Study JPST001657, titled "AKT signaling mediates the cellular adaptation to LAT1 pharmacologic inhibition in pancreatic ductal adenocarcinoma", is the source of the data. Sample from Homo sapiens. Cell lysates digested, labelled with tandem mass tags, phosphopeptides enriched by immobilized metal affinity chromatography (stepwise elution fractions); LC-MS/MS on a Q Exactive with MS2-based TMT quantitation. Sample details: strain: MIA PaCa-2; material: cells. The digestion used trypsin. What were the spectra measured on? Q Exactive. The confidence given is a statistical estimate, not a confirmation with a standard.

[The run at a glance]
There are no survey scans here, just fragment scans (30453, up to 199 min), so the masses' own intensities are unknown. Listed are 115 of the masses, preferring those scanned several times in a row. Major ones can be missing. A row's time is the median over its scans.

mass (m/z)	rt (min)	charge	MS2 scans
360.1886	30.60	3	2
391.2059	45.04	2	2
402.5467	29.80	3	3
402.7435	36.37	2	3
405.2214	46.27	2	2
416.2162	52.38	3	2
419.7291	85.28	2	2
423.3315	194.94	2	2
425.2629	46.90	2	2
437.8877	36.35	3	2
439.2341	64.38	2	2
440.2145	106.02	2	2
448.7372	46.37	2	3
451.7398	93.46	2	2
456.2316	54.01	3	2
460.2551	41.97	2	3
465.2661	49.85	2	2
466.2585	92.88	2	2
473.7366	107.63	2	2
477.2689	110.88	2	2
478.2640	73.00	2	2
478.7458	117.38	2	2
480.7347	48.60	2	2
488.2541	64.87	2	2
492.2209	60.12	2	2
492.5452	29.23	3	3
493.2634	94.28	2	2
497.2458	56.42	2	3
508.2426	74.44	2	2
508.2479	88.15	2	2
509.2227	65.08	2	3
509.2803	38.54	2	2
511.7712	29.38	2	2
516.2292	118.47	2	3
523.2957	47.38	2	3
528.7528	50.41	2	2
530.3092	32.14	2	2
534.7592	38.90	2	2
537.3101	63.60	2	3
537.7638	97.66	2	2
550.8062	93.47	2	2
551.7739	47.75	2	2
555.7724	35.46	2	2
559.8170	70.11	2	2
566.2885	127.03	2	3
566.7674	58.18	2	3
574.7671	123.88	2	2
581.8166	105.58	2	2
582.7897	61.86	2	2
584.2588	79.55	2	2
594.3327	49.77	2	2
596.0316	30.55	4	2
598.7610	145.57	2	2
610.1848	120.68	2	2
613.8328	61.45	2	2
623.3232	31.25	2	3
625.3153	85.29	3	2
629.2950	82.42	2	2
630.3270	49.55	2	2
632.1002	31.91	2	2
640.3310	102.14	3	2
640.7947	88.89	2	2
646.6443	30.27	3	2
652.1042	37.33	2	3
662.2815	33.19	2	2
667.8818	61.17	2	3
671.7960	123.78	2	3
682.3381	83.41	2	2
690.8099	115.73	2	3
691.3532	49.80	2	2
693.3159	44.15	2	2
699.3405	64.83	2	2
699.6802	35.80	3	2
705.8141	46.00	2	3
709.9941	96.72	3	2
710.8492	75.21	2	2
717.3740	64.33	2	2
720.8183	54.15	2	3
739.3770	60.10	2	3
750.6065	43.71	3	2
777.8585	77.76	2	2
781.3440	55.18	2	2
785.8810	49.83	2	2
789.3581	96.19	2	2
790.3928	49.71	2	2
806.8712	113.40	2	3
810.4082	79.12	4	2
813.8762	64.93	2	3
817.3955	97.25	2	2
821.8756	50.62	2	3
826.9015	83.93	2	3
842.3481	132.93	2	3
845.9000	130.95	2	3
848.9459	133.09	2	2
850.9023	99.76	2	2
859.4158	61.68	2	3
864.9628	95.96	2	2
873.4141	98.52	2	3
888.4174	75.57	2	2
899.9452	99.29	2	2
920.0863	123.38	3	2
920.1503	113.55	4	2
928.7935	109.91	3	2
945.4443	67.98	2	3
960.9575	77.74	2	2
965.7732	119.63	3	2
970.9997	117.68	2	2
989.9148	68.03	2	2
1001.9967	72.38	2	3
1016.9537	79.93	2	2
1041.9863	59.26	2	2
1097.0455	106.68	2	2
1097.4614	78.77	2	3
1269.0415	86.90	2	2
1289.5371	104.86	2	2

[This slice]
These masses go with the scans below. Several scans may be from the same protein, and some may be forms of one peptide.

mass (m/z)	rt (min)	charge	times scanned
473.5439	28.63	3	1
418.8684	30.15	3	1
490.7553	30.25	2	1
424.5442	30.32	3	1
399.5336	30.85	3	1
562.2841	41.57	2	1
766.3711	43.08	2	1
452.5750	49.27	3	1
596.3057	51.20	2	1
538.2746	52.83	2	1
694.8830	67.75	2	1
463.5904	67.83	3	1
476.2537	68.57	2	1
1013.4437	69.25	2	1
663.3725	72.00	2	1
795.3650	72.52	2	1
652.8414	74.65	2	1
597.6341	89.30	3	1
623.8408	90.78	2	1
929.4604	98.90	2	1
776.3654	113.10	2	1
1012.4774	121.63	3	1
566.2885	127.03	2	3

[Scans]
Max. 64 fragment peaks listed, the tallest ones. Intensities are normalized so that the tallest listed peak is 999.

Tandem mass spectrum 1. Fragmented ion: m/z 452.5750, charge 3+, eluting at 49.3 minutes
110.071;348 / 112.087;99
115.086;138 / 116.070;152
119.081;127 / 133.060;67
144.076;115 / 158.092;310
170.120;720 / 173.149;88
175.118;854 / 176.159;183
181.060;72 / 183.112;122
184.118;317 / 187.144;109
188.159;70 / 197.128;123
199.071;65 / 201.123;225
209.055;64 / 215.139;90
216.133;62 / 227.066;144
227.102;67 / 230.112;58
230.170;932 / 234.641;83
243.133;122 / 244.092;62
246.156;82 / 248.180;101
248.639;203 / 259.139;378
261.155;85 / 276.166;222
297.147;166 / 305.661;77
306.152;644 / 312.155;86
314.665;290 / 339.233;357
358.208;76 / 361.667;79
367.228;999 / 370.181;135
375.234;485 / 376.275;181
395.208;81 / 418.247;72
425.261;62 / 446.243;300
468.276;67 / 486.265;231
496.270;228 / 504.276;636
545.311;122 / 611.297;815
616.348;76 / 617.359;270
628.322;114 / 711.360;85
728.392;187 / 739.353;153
Top hit: (+229.16)-HEDQLEVTR
Estimated confidence: 99%
Could also be: -
Source protein: Ankyrin repeat and LEM domain-containing protein 2 (ANKLE2, Q86XL3)
Labelled peaks: 175.118 (y1+) | 276.166 (y2+) | 375.234 (y3+) | 504.276 (y4+) | 617.359 (y5+) | 367.228 (b1+) | 184.118 (b1++) | 496.270 (b2+) | 248.639 (b2++) | 611.297 (b3+) | 306.152 (b3++) | 739.353 (b4+) | 370.181 (b4++) | 158.092 (y1-NH3+) | 259.139 (y2-NH3+) | 358.208 (y3-NH3+) | 486.265 (y4-H2O+) | 728.392 (y6-NH3+) | 297.147 (b3-H2O++) | 361.667 (b4-NH3++) | 339.233 (a1+) | 468.276 (a2+) | 711.360 (a4+) | 183.112 (VT-H2O internal) | 201.123 (VT internal) | 215.139 (LE-CO internal) | 243.133 (LE internal) | 244.092 (DQ internal) | 110.071 (immonium H) | 112.087 (immonium R-NH3) | 230.170 (tag ion)

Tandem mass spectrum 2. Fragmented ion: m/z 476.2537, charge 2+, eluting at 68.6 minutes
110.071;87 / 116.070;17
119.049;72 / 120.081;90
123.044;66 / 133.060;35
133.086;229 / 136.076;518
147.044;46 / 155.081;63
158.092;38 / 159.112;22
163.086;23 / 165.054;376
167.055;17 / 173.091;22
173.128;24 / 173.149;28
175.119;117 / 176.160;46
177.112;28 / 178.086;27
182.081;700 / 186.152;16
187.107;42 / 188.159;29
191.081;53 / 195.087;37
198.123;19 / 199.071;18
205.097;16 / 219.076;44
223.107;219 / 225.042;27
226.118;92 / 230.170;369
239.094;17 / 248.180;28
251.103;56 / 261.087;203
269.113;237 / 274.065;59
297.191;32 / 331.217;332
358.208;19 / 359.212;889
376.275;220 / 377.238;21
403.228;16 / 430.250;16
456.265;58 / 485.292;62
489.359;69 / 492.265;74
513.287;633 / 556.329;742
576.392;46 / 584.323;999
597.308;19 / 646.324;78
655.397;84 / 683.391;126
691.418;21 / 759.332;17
Top hit: (+229.16)-EPGAVSY
Estimated confidence: 99%
Could also be: -
Source protein: Nicastrin (NCSTN, Q92542)
Labelled peaks: 182.081 (y1+) | 269.113 (y2+) | 359.212 (b1+) | 456.265 (b2+) | 513.287 (b3+) | 584.323 (b4+) | 683.391 (b5+) | 251.103 (y2-H2O+) | 331.217 (a1+) | 485.292 (a3+) | 556.329 (a4+) | 655.397 (a5+) | 155.081 (PG internal) | 159.112 (VS-CO internal) | 187.107 (VS internal) | 226.118 (PGA internal) | 136.076 (immonium Y) | 230.170 (tag ion)

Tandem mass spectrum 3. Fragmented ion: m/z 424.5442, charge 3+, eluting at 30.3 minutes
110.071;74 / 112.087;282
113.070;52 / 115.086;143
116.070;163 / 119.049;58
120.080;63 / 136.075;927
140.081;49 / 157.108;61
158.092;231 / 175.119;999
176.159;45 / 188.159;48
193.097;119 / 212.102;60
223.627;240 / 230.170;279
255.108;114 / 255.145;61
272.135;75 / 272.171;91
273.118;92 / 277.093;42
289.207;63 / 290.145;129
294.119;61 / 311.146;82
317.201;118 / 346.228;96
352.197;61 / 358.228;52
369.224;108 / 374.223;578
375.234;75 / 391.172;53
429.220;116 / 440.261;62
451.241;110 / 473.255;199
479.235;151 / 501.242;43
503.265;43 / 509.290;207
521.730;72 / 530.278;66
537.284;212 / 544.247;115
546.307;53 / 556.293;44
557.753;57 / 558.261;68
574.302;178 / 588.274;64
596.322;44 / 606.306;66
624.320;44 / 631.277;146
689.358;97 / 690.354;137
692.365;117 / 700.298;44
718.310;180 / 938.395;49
Top hit: (+229.16)-SGYSSDRDR
Estimated confidence: 99%
Could also be: -
Source protein: Probable ATP-dependent RNA helicase DDX5 (DDX5, P17844)
Labelled peaks: 175.119 (y1+) | 290.145 (y2+) | 223.627 (y3++) | 317.201 (b1+) | 374.223 (b2+) | 537.284 (b3+) | 624.320 (b4+) | 157.108 (y1-H2O+) | 158.092 (y1-NH3+) | 272.135 (y2-H2O+) | 273.118 (y2-NH3+) | 429.220 (y3-NH3+) | 544.247 (y4-NH3+) | 631.277 (y5-NH3+) | 718.310 (y6-NH3+) | 938.395 (y8-NH3+) | 606.306 (b4-H2O+) | 289.207 (a1+) | 346.228 (a2+) | 509.290 (a3+) | 596.322 (a4+) | 112.087 (immonium R-NH3) | 136.075 (immonium Y) | 230.170 (tag ion)

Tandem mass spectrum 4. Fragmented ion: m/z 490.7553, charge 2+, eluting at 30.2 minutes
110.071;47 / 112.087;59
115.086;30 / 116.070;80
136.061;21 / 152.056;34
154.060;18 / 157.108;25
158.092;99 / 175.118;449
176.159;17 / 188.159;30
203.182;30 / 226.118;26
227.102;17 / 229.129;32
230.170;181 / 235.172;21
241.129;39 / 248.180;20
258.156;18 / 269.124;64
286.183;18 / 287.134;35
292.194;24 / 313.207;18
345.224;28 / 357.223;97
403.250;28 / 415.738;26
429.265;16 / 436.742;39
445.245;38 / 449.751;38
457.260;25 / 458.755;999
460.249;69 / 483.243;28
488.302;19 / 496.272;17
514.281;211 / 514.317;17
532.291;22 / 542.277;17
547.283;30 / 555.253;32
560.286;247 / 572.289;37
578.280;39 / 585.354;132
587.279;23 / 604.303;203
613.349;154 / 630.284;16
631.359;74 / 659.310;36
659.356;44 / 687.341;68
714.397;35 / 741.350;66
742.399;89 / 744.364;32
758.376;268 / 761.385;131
Top hit: (+229.16)-M(+15.99)GSGVER
Estimated confidence: 90%
Could also be: -
Source protein: Heterogeneous nuclear ribonucleoprotein M (HNRNPM, P52272)
Labelled peaks: 175.118 (y1+) | 460.249 (y4+) | 547.283 (y5+) | 604.303 (y6+) | 578.280 (b4+) | 157.108 (y1-H2O+) | 158.092 (y1-NH3+) | 287.134 (y2-NH3+) | 587.279 (y6-NH3+) | 457.260 (b3-CH4SO+) | 514.281 (b4-CH4SO+) | 613.349 (b5-CH4SO+) | 458.755 (parent-CH4SO++) | 112.087 (immonium R-NH3) | 230.170 (tag ion)

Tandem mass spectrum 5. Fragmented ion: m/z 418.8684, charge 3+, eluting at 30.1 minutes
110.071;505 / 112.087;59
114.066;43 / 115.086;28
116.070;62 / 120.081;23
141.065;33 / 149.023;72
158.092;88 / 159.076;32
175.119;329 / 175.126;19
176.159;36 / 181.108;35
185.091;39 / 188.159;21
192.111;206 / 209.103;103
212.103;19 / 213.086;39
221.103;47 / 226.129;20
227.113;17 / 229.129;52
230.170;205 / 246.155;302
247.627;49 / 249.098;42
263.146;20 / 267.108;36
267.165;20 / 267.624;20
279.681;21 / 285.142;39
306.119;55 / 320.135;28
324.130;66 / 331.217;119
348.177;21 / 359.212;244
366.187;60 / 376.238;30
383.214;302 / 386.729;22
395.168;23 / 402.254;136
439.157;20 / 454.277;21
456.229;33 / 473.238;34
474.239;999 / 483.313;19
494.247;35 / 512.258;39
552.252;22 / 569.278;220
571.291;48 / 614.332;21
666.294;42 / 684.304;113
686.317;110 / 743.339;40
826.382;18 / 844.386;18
Top hit: (+229.16)-EDPDGEHAR
Estimated confidence: 99%
Could also be: -
Source protein: Heterogeneous nuclear ribonucleoprotein M (HNRNPM, P52272)
Labelled peaks: 175.119 (y1+) | 246.155 (y2+) | 383.214 (y3+) | 192.111 (y3++) | 512.258 (y4+) | 569.278 (y5+) | 285.142 (y5++) | 684.304 (y6+) | 359.212 (b1+) | 474.239 (b2+) | 571.291 (b3+) | 686.317 (b4+) | 743.339 (b5+) | 158.092 (y1-NH3+) | 229.129 (y2-NH3+) | 366.187 (y3-NH3+) | 494.247 (y4-H2O+) | 247.627 (y4-H2O++) | 552.252 (y5-NH3+) | 666.294 (y6-H2O+) | 456.229 (b2-H2O+) | 331.217 (a1+) | 181.108 (HA-CO internal) | 185.091 (DP-CO internal) | 209.103 (HA internal) | 213.086 (DP internal) | 249.098 (EH-H2O internal) | 267.108 (EH internal) | 306.119 (GEH-H2O internal) | 324.130 (GEH internal) | 395.168 (GEHA internal) | 439.157 (DGEH internal) | 110.071 (immonium H) | 112.087 (immonium R-NH3) | 230.170 (tag ion)

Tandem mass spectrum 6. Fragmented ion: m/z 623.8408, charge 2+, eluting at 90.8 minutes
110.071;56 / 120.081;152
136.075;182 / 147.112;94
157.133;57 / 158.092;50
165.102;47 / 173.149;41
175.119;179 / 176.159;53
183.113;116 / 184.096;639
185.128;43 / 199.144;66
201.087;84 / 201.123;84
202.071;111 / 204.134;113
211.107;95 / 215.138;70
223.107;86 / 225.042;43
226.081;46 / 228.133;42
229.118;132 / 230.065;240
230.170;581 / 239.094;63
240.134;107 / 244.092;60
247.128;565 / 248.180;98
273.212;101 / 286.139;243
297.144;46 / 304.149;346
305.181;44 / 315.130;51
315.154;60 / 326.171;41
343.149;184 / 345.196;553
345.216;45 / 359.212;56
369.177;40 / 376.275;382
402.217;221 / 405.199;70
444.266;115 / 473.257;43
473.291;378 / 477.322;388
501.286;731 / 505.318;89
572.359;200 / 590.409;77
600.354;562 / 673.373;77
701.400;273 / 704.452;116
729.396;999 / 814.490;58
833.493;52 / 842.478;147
Top hit: no peptide assigned

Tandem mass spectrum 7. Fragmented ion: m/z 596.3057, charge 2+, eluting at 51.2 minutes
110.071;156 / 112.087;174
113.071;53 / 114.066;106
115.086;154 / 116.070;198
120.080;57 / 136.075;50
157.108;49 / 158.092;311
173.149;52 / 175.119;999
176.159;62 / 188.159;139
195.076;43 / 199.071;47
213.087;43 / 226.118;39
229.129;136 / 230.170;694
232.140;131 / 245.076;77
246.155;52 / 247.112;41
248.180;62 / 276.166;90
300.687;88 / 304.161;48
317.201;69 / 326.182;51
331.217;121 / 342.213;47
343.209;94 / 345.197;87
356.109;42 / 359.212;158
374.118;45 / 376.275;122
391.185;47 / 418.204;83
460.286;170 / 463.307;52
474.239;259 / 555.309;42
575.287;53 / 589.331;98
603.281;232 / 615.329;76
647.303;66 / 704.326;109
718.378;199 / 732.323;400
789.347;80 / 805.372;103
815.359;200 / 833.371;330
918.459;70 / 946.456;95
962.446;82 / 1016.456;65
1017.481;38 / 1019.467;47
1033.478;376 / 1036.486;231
Top hit: (+229.16)-EDEETLAR
Estimated confidence: 99%
Could also be: -
Source protein: CWF19-like protein 1 (CWF19L1, Q69YN2)
Labelled peaks: 175.119 (y1+) | 246.155 (y2+) | 460.286 (y4+) | 589.331 (y5+) | 718.378 (y6+) | 359.212 (b1+) | 474.239 (b2+) | 603.281 (b3+) | 732.323 (b4+) | 833.371 (b5+) | 946.456 (b6+) | 157.108 (y1-H2O+) | 158.092 (y1-NH3+) | 229.129 (y2-NH3+) | 342.213 (y3-NH3+) | 815.359 (b5-H2O+) | 331.217 (a1+) | 575.287 (a3+) | 704.326 (a4+) | 805.372 (a5+) | 918.459 (a6+) | 245.076 (DE internal) | 356.109 (DEE-H2O internal) | 374.118 (DEE internal) | 112.087 (immonium R-NH3) | 230.170 (tag ion)

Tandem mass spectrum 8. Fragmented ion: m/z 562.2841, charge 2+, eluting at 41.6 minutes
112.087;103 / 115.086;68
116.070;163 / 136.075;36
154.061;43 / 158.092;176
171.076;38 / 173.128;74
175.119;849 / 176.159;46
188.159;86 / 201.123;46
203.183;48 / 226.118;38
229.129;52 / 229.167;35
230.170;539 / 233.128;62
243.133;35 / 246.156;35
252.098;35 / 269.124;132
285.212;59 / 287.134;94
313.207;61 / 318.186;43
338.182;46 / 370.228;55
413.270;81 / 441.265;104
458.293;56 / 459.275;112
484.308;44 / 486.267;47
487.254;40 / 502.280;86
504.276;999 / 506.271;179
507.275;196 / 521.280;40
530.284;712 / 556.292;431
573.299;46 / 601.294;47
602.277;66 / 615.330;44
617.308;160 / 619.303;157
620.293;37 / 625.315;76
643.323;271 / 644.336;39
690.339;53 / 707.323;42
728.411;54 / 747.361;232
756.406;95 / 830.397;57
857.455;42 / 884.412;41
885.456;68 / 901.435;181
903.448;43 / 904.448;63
Top hit: (+229.16)-M(+15.99)GAN(+0.98)SLER
Estimated confidence: 99%
Could also be: -
Source protein: Heterogeneous nuclear ribonucleoprotein M (HNRNPM, P52272)
Labelled peaks: 175.119 (y1+) | 504.276 (y4+) | 619.303 (y5+) | 690.339 (y6+) | 747.361 (y7+) | 620.293 (b4+) | 707.323 (b5+) | 158.092 (y1-NH3+) | 287.134 (y2-NH3+) | 486.267 (y4-H2O+) | 601.294 (y5-H2O+) | 370.228 (b2-CH4SO+) | 441.265 (b3-CH4SO+) | 487.254 (b3-H2O+) | 556.292 (b4-CH4SO+) | 602.277 (b4-H2O+) | 643.323 (b5-CH4SO+) | 756.406 (b6-CH4SO+) | 885.456 (b7-CH4SO+) | 530.284 (parent-CH4SO++) | 112.087 (immonium R-NH3) | 230.170 (tag ion)

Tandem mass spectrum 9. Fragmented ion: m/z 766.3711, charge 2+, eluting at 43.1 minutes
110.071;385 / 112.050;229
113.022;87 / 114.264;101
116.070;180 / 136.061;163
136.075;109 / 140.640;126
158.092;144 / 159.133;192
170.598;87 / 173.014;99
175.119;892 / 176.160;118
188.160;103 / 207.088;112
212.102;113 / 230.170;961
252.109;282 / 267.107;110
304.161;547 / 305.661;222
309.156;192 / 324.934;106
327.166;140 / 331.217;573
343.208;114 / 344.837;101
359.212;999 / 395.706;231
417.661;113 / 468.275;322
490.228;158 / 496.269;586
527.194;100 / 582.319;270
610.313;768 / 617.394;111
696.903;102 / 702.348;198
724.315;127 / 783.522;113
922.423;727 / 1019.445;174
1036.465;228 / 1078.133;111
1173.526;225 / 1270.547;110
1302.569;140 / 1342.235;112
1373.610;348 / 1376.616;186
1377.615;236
Top hit: (+229.16)-EHNPTQYEER
Estimated confidence: 99%
Could also be: -
Source protein: Integrin-linked kinase-associated serine/threonine phosphatase 2C (ILKAP, Q9H0C8)
Labelled peaks: 175.119 (y1+) | 304.161 (y2+) | 922.423 (y7+) | 1036.465 (y8+) | 1173.526 (y9+) | 359.212 (b1+) | 496.269 (b2+) | 610.313 (b3+) | 158.092 (y1-NH3+) | 1019.445 (y8-NH3+) | 395.706 (b5-H2O++) | 331.217 (a1+) | 468.275 (a2+) | 582.319 (a3+) | 212.102 (NP internal) | 252.109 (HN internal) | 309.156 (PTQ-H2O internal) | 327.166 (PTQ internal) | 490.228 (PTQY internal) | 110.071 (immonium H) | 136.075 (immonium Y) | 230.170 (tag ion)

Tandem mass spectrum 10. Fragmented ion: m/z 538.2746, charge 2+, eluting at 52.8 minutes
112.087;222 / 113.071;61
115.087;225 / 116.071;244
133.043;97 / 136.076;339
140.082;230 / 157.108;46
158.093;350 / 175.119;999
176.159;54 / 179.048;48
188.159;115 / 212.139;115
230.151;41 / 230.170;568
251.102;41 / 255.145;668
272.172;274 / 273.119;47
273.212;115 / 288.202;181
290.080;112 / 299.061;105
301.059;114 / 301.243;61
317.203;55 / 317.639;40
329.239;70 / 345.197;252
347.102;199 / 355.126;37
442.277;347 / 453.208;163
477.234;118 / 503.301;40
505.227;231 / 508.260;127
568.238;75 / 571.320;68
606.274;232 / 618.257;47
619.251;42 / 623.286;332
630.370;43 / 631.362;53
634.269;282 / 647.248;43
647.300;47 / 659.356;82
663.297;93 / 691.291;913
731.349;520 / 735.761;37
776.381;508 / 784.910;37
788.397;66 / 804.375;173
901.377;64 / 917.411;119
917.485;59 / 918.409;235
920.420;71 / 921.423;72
Top hit: (+229.16)-DC(+57.02)EGLPR
Estimated confidence: 99%
Could also be: -
Source protein: 5'-3' exoribonuclease 2 (XRN2, Q9H0D6)
Labelled peaks: 175.119 (y1+) | 272.172 (y2+) | 442.277 (y4+) | 571.320 (y5+) | 731.349 (y6+) | 345.197 (b1+) | 505.227 (b2+) | 634.269 (b3+) | 691.291 (b4+) | 804.375 (b5+) | 157.108 (y1-H2O+) | 158.093 (y1-NH3+) | 255.145 (y2-NH3+) | 317.203 (a1+) | 477.234 (a2+) | 606.274 (a3+) | 663.297 (a4+) | 776.381 (a5+) | 290.080 (C(+57.02)E internal) | 347.102 (C(+57.02)EG internal) | 112.087 (immonium R-NH3) | 133.043 (immonium C(cam)) | 230.170 (tag ion)

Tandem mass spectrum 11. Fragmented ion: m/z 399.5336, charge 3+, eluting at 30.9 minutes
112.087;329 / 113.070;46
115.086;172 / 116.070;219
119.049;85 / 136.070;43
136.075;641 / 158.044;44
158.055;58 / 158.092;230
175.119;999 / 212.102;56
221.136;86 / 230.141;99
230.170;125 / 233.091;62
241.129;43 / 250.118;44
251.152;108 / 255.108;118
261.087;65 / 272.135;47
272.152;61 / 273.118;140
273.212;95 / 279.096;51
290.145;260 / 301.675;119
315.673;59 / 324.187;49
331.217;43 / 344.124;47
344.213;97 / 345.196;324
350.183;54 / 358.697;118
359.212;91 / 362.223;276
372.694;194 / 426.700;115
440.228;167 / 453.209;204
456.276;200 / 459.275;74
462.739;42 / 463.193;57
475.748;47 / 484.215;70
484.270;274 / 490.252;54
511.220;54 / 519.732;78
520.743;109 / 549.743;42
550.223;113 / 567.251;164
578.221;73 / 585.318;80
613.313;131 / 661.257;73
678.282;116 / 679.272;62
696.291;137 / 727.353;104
Top hit: (+229.16)-DRENYDR
Estimated confidence: 99%
Could also be: -
Source protein: Probable ATP-dependent RNA helicase DDX5 (DDX5, P17844)
Labelled peaks: 175.119 (y1+) | 290.145 (y2+) | 453.209 (y3+) | 567.251 (y4+) | 696.291 (y5+) | 426.700 (y6++) | 345.196 (b1+) | 251.152 (b2++) | 315.673 (b3++) | 372.694 (b4++) | 158.092 (y1-NH3+) | 272.135 (y2-H2O+) | 273.118 (y2-NH3+) | 550.223 (y4-NH3+) | 678.282 (y5-H2O+) | 679.272 (y5-NH3+) | 484.270 (b2-NH3+) | 613.313 (b3-NH3+) | 727.353 (b4-NH3+) | 279.096 (YD internal) | 112.087 (immonium R-NH3) | 136.075 (immonium Y) | 230.170 (tag ion)

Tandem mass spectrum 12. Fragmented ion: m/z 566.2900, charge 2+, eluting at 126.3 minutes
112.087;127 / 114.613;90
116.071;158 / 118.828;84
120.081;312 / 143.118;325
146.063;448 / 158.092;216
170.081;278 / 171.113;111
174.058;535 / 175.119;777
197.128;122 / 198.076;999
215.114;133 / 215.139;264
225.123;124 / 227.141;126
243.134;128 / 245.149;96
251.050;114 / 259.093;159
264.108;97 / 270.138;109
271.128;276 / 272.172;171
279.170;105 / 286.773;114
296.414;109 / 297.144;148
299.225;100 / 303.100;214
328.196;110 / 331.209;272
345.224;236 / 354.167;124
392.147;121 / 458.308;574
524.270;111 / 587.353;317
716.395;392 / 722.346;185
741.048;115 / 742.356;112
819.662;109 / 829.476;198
Top hit: (+42.01)-MELEELGIR
Estimated confidence: 99%
Could also be: -
Source protein: Amidophosphoribosyltransferase (PPAT, Q06203)
Labelled peaks: 175.119 (y1+) | 345.224 (y3+) | 458.308 (y4+) | 587.353 (y5+) | 716.395 (y6+) | 829.476 (y7+) | 174.058 (b1+) | 303.100 (b2+) | 158.092 (y1-NH3+) | 328.196 (y3-NH3+) | 146.063 (a1+) | 112.087 (immonium R-NH3)

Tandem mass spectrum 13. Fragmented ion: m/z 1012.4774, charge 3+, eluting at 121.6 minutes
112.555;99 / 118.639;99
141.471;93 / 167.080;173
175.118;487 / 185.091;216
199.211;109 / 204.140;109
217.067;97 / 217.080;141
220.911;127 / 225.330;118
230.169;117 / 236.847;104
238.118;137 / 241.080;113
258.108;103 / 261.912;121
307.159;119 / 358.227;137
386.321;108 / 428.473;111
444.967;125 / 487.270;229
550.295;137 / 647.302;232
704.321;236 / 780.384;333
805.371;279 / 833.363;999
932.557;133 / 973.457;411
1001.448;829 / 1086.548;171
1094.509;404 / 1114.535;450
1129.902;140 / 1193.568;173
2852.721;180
Top hit: (+229.16)-QEC(+57.02)GEPALPSASEEQVAQDTEEVFR
Estimated confidence: 99%
Could also be: -
Source protein: Bcl-2 homologous antagonist/killer (BAK1, Q16611)
Labelled peaks: 175.118 (y1+) | 550.295 (y4+) | 780.384 (y6+) | 1094.509 (y9+) | 1193.568 (y10+) | 358.227 (b1+) | 487.270 (b2+) | 647.302 (b3+) | 704.321 (b4+) | 833.363 (b5+) | 1001.448 (b7+) | 1114.535 (b8+) | 805.371 (a5+) | 973.457 (a7+) | 167.080 (PS-H2O internal) | 185.091 (PS internal) | 217.080 (SE internal) | 258.108 (EQ internal) | 230.169 (tag ion)

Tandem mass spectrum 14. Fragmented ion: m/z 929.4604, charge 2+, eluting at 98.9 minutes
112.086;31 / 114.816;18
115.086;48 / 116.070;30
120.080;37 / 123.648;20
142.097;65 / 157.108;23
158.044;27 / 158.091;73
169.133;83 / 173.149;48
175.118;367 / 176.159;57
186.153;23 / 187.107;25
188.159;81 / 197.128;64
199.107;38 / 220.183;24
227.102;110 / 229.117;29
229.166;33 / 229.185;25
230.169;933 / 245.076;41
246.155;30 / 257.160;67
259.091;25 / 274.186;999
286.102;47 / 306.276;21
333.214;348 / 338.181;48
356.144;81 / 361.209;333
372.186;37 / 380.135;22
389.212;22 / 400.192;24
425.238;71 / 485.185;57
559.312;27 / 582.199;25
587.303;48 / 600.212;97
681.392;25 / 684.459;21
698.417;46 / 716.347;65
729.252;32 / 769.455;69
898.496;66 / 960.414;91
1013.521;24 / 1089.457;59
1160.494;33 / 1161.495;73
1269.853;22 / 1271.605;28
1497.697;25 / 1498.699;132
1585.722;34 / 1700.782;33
Top hit: (+229.16)-MPEEEDEAPVLDVR
Estimated confidence: 99%
Could also be: -
Source protein: REST corepressor 1 (RCOR1, Q9UKL0)
Labelled peaks: 175.118 (y1+) | 274.186 (y2+) | 389.212 (y3+) | 698.417 (y6+) | 769.455 (y7+) | 898.496 (y8+) | 1013.521 (y9+) | 1271.605 (y11+) | 1497.697 (y13+) | 361.209 (b1+) | 587.303 (b3+) | 716.347 (b4+) | 960.414 (b6+) | 1089.457 (b7+) | 1160.494 (b8+) | 157.108 (y1-H2O+) | 158.091 (y1-NH3+) | 257.160 (y2-NH3+) | 372.186 (y3-NH3+) | 681.392 (y6-NH3+) | 333.214 (a1+) | 559.312 (a3+) | 169.133 (PV-CO internal) | 197.128 (PV internal) | 199.107 (PE-CO internal) | 227.102 (PE internal) | 229.117 (LD internal) | 245.076 (ED internal) | 259.091 (EE internal) | 356.144 (PEE internal) | 425.238 (PVLD internal) | 485.185 (PEEE internal) | 600.212 (PEEED internal) | 729.252 (PEEEDE internal) | 112.086 (immonium R-NH3) | 230.169 (tag ion)

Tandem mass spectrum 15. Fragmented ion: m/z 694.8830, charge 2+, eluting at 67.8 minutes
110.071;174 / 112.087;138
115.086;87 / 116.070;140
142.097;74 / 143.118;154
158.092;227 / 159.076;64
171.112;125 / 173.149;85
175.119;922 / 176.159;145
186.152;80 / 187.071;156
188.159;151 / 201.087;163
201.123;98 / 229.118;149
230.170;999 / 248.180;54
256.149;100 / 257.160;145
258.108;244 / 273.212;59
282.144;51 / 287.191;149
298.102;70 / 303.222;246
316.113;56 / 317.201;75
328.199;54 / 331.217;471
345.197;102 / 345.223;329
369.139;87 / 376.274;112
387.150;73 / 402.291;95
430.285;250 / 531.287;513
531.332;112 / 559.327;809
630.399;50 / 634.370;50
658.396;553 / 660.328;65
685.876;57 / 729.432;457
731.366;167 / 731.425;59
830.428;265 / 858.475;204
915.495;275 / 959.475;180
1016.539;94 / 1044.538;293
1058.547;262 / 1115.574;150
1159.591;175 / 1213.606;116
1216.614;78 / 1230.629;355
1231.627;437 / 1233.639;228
Top hit: (+229.16)-TVEVAEGEAVR
Estimated confidence: 99%
Could also be: -
Source protein: Protein LYRIC (MTDH, Q86UE4)
Labelled peaks: 175.119 (y1+) | 345.223 (y3+) | 531.287 (y5+) | 660.328 (y6+) | 731.366 (y7+) | 830.428 (y8+) | 959.475 (y9+) | 1058.547 (y10+) | 331.217 (b1+) | 430.285 (b2+) | 559.327 (b3+) | 658.396 (b4+) | 729.432 (b5+) | 858.475 (b6+) | 915.495 (b7+) | 1044.538 (b8+) | 1115.574 (b9+) | 158.092 (y1-NH3+) | 257.160 (y2-NH3+) | 328.199 (y3-NH3+) | 303.222 (a1+) | 402.291 (a2+) | 531.332 (a3+) | 630.399 (a4+) | 1016.539 (a8+) | 685.876 (parent-H2O++) | 143.118 (VA-CO internal) | 159.076 (EG-CO internal) | 171.112 (VA internal) | 187.071 (EG internal) | 201.087 (AE internal) | 201.123 (VE-CO internal) | 229.118 (VE internal) | 258.108 (AEG internal) | 298.102 (EGE-H2O internal) | 316.113 (EGE internal) | 387.150 (AEGE internal) | 112.087 (immonium R-NH3) | 230.170 (tag ion)

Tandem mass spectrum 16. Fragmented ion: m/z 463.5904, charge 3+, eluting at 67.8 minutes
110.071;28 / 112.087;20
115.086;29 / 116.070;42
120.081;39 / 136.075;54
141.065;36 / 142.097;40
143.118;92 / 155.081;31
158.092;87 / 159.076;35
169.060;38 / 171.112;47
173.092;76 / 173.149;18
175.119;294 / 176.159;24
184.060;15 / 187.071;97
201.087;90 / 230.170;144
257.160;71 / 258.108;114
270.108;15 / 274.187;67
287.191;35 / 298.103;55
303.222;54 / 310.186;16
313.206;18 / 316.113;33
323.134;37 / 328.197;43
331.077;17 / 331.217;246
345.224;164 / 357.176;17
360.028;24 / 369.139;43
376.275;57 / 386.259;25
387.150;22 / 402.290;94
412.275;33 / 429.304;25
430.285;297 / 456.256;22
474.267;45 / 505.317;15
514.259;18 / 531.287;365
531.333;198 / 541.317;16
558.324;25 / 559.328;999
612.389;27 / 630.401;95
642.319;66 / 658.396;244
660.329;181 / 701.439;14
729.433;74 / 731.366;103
Same neutral mass as scan 15, at another charge and at about the same time. The peaks in common include that scan's b3+, b4+, b5+, y1+, y3+, y5+, y6+ and y7+.
Top hit: (+229.16)-TVEVAEGEAVR
Estimated confidence: 99%
Could also be: -
Source protein: Protein LYRIC (MTDH, Q86UE4)
Labelled peaks: 175.119 (y1+) | 274.187 (y2+) | 345.224 (y3+) | 474.267 (y4+) | 531.287 (y5+) | 660.329 (y6+) | 731.366 (y7+) | 331.217 (b1+) | 430.285 (b2+) | 559.328 (b3+) | 658.396 (b4+) | 729.433 (b5+) | 158.092 (y1-NH3+) | 257.160 (y2-NH3+) | 328.197 (y3-NH3+) | 456.256 (y4-H2O+) | 514.259 (y5-NH3+) | 642.319 (y6-H2O+) | 412.275 (b2-H2O+) | 541.317 (b3-H2O+) | 303.222 (a1+) | 402.290 (a2+) | 531.333 (a3+) | 630.401 (a4+) | 701.439 (a5+) | 143.118 (VA-CO internal) | 159.076 (EG-CO internal) | 169.060 (EG-H2O internal) | 171.112 (VA internal) | 173.092 (AE-CO internal) | 187.071 (EG internal) | 201.087 (AE internal) | 258.108 (AEG internal) | 298.103 (EGE-H2O internal) | 316.113 (EGE internal) | 357.176 (VAEG internal) | 387.150 (AEGE internal) | 112.087 (immonium R-NH3) | 230.170 (tag ion)

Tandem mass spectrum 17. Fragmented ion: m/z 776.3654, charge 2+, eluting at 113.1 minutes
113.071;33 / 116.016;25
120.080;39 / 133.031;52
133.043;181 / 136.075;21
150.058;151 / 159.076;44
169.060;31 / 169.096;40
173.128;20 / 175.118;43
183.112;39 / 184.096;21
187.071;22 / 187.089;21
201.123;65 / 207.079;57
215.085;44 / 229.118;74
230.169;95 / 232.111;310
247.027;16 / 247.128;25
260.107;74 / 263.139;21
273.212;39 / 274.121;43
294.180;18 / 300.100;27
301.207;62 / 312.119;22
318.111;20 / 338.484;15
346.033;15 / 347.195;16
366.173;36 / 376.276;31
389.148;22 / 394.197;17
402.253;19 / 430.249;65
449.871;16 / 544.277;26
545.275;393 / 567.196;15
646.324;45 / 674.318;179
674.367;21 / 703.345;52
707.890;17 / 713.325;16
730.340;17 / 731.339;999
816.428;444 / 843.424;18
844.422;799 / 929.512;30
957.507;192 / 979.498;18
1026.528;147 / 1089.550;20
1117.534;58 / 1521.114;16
Top hit: (+229.16)-AEDEGIIC(+57.02)VEGM
Estimated confidence: 99%
Could also be: -
Source protein: Dihydrolipoyl dehydrogenase, mitochondrial (DLD, P09622)
Labelled peaks: 150.058 (y1+) | 207.079 (y2+) | 301.207 (b1+) | 430.249 (b2+) | 545.275 (b3+) | 674.318 (b4+) | 731.339 (b5+) | 844.422 (b6+) | 957.507 (b7+) | 1117.534 (b8+) | 318.111 (y3-H2O+) | 713.325 (b5-H2O+) | 273.212 (a1+) | 402.253 (a2+) | 646.324 (a4+) | 703.345 (a5+) | 816.428 (a6+) | 929.512 (a7+) | 159.076 (EG-CO internal) | 169.060 (EG-H2O internal) | 187.071 (EG internal) | 201.123 (VE-CO internal) | 229.118 (VE internal) | 232.111 (C(+57.02)V-CO internal) | 260.107 (C(+57.02)V internal) | 274.121 (IC(+57.02) internal) | 389.148 (C(+57.02)VE internal) | 133.043 (immonium C(cam)) | 230.169 (tag ion)

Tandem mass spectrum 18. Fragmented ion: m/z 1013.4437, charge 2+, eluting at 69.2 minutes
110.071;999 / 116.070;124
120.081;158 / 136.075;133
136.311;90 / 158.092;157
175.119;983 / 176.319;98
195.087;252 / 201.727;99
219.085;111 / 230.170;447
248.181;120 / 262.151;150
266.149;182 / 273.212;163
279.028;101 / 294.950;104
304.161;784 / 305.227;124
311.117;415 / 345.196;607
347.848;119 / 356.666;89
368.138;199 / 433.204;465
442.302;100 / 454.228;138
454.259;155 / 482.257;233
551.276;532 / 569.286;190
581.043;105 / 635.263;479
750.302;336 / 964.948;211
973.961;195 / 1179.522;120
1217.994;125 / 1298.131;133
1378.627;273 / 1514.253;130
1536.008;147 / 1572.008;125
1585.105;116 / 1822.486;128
Top hit: (+229.16)-DHSPT(+79.97)PSVFNSDEER
Estimated confidence: 90%
Could also be: (+229.16)-DHS(+79.97)PTPSVFNSDEER (prob. 10%)
The doubt is over which residue is modified.
Source protein: Pre-mRNA 3'-end-processing factor FIP1 (FIP1L1, Q6UN15)
Labelled peaks, assuming the first: 175.119 (y1+) | 304.161 (y2+) | 433.204 (y3+) | 635.263 (y5+) | 1179.522 (y10+) | 345.196 (b1+) | 482.257 (b2+) | 569.286 (b3+) | 158.092 (y1-NH3+) | 551.276 (b3-H2O+) | 454.259 (a2+) | 110.071 (immonium H) | 120.081 (immonium F) | 230.170 (tag ion)

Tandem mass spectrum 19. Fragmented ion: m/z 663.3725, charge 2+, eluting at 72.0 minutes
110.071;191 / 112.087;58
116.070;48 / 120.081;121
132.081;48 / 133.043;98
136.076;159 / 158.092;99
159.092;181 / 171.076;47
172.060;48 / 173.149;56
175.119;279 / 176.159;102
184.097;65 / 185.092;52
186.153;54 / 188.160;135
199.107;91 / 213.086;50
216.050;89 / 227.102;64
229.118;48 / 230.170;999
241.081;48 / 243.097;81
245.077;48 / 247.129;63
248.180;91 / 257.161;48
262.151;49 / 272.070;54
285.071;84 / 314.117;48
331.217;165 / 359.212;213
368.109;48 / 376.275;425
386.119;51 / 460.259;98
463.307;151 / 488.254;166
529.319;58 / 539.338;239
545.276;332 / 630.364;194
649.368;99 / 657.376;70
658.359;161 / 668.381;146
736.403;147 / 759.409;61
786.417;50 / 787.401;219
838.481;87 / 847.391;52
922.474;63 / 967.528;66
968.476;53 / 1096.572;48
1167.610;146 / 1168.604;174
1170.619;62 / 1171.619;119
Top hit: (+229.16)-EEGIEYK(+229.16)
Estimated confidence: 99%
Could also be: -
Source protein: Dihydrolipoyl dehydrogenase, mitochondrial (DLD, P09622)
Labelled peaks: 376.275 (y1+) | 539.338 (y2+) | 668.381 (y3+) | 838.481 (y5+) | 967.528 (y6+) | 359.212 (b1+) | 488.254 (b2+) | 545.276 (b3+) | 658.359 (b4+) | 787.401 (b5+) | 331.217 (a1+) | 460.259 (a2+) | 630.364 (a4+) | 759.409 (a5+) | 136.076 (immonium Y) | 230.170 (tag ion)

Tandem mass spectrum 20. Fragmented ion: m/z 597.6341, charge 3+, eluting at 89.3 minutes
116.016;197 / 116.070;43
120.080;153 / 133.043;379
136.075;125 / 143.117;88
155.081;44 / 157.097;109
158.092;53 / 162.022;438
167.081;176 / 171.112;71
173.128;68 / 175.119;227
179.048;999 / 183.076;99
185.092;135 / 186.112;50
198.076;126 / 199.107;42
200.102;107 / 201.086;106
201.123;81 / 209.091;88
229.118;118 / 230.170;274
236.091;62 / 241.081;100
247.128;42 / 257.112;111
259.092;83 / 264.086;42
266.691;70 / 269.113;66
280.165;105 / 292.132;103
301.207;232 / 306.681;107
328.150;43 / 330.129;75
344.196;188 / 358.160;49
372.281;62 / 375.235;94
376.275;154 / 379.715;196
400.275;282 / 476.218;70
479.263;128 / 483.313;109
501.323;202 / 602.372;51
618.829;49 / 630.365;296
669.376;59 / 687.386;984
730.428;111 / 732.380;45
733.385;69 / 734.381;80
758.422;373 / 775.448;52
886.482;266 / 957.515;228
Top hit: none found

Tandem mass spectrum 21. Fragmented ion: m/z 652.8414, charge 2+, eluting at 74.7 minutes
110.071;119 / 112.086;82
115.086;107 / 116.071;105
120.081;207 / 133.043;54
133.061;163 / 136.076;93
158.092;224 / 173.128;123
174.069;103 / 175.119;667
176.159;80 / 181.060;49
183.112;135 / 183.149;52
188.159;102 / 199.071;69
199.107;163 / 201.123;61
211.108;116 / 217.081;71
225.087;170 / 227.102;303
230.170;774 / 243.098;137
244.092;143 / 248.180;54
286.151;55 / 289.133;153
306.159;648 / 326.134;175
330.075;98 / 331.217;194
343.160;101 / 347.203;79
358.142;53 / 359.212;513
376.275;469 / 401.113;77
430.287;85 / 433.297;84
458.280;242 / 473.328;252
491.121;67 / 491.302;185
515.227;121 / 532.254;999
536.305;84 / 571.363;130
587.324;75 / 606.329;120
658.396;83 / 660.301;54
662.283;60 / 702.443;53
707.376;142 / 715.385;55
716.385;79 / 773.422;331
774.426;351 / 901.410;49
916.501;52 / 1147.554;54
Top hit: (+229.16)-EVLSDPEMR
Estimated confidence: 90%
Could also be: -
Source protein: DnaJ homolog subfamily C member 3 (DNAJC3, Q13217)
Labelled peaks: 175.119 (y1+) | 306.159 (y2+) | 532.254 (y4+) | 359.212 (b1+) | 458.280 (b2+) | 571.363 (b3+) | 658.396 (b4+) | 773.422 (b5+) | 158.092 (y1-NH3+) | 289.133 (y2-NH3+) | 515.227 (y4-NH3+) | 331.217 (a1+) | 430.287 (a2+) | 173.128 (LS-CO internal) | 183.112 (LS-H2O internal) | 199.107 (PE-CO internal) | 201.123 (LS internal) | 227.102 (PE internal) | 358.142 (PEM internal) | 112.086 (immonium R-NH3) | 230.170 (tag ion)

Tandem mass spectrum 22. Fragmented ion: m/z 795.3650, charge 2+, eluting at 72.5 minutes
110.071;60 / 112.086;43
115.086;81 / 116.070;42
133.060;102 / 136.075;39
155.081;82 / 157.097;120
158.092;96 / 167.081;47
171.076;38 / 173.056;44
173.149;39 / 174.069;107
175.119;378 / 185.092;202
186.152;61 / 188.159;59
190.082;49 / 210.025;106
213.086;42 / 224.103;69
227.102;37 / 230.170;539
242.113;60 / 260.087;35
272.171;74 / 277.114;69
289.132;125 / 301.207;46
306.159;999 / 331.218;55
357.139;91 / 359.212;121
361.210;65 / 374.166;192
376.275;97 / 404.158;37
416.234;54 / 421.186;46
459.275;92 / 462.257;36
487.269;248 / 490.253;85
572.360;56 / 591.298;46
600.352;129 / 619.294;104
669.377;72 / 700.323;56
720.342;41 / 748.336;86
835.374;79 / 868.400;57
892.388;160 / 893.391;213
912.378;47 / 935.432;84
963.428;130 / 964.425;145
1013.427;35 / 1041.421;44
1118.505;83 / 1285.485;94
Top hit: (+229.16)-MEEESGAPGVPSGN
Estimated confidence: 90%
Could also be: -
Source protein: Heterogeneous nuclear ribonucleoprotein M (HNRNPM, P52272)
Labelled peaks: 133.060 (y1+) | 190.082 (y2+) | 277.114 (y3+) | 374.166 (y4+) | 361.210 (b1+) | 490.253 (b2+) | 619.294 (b3+) | 748.336 (b4+) | 835.374 (b5+) | 892.388 (b6+) | 963.428 (b7+) | 173.056 (y2-NH3+) | 260.087 (y3-NH3+) | 357.139 (y4-NH3+) | 462.257 (a2+) | 591.298 (a3+) | 720.342 (a4+) | 935.432 (a7+) | 230.170 (tag ion) | 964.425 (b7+ M+1)

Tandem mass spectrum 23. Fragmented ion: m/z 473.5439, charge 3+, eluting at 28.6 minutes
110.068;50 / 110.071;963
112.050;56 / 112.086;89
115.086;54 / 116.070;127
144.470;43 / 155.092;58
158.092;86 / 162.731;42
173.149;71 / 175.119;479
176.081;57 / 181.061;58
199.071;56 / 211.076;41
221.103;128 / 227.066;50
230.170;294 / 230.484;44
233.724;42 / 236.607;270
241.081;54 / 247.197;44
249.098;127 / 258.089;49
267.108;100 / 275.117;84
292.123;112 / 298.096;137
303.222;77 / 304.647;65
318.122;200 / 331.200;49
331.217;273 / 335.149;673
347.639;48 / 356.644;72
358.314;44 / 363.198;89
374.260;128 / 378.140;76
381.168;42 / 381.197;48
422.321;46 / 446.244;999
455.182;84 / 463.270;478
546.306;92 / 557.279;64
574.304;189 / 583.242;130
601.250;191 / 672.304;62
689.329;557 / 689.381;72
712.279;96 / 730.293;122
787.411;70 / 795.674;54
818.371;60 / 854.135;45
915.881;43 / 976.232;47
Top hit: (+229.16)-TDQDEEHC(+57.02)R
Estimated confidence: 99%
Could also be: -
Source protein: Proteasomal ubiquitin receptor ADRM1 (ADRM1, Q16186)
Labelled peaks: 175.119 (y1+) | 335.149 (y2+) | 236.607 (y3++) | 601.250 (y4+) | 730.293 (y5+) | 331.217 (b1+) | 446.244 (b2+) | 574.304 (b3+) | 689.329 (b4+) | 818.371 (b5+) | 158.092 (y1-NH3+) | 318.122 (y2-NH3+) | 455.182 (y3-NH3+) | 583.242 (y4-H2O+) | 292.123 (y4-H2O++) | 712.279 (y5-H2O+) | 356.644 (y5-H2O++) | 557.279 (b3-NH3+) | 672.304 (b4-NH3+) | 303.222 (a1+) | 546.306 (a3+) | 249.098 (EH-H2O internal) | 267.108 (EH internal) | 298.096 (HC(+57.02) internal) | 110.071 (immonium H) | 112.086 (immonium R-NH3) | 230.170 (tag ion)

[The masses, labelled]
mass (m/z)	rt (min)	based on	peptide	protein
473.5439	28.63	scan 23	(+229.16)-TDQDEEHC(+57.02)R	ADRM1
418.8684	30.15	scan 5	(+229.16)-EDPDGEHAR	HNRNPM
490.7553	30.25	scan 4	(+229.16)-M(+15.99)GSGVER	HNRNPM
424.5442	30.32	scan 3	(+229.16)-SGYSSDRDR	DDX5
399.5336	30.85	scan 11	(+229.16)-DRENYDR	DDX5
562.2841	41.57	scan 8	(+229.16)-M(+15.99)GAN(+0.98)SLER	HNRNPM
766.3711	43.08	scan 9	(+229.16)-EHNPTQYEER	ILKAP
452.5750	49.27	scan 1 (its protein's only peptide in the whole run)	(+229.16)-HEDQLEVTR	ANKLE2 (rests on one peptide)
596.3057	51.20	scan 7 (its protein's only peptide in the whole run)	(+229.16)-EDEETLAR	CWF19L1 (rests on one peptide)
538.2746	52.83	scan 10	(+229.16)-DC(+57.02)EGLPR	XRN2
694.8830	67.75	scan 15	(+229.16)-TVEVAEGEAVR	MTDH
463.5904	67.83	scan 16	(+229.16)-TVEVAEGEAVR	MTDH
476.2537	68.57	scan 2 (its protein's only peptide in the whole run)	(+229.16)-EPGAVSY	NCSTN (rests on one peptide)
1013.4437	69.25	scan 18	(+229.16)-DHSPT(+79.97)PSVFNSDEER (site uncertain)	FIP1L1
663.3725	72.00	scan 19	(+229.16)-EEGIEYK(+229.16)	DLD
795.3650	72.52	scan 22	(+229.16)-MEEESGAPGVPSGN	HNRNPM
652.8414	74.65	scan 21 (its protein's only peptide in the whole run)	(+229.16)-EVLSDPEMR	DNAJC3 (rests on one peptide)
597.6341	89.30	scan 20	unassigned	-
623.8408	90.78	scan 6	unassigned	-
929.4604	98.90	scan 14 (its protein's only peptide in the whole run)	(+229.16)-MPEEEDEAPVLDVR	RCOR1 (rests on one peptide)
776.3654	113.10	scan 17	(+229.16)-AEDEGIIC(+57.02)VEGM	DLD
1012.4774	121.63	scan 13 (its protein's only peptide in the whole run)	(+229.16)-QEC(+57.02)GEPALPSASEEQVAQDTEEVFR	BAK1 (rests on one peptide)
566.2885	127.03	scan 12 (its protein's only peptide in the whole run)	(+42.01)-MELEELGIR	PPAT (rests on one peptide)

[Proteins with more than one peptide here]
- Scans 3 and 11: 2 peptides of Probable ATP-dependent RNA helicase DDX5 (DDX5, P17844). These scans cover residues 2-10 and 510-516 of its 614 residues.
- Scans 4, 5, 8 and 22: 4 peptides of Heterogeneous nuclear ribonucleoprotein M (HNRNPM, P52272). These scans cover residues 18-31, 146-154, 511-517 and 571-578 of its 730 residues.
- Scans 17 and 19: 2 peptides of Dihydrolipoyl dehydrogenase, mitochondrial (DLD, P09622). These scans cover residues 366-377 and 411-417 of its 509 residues.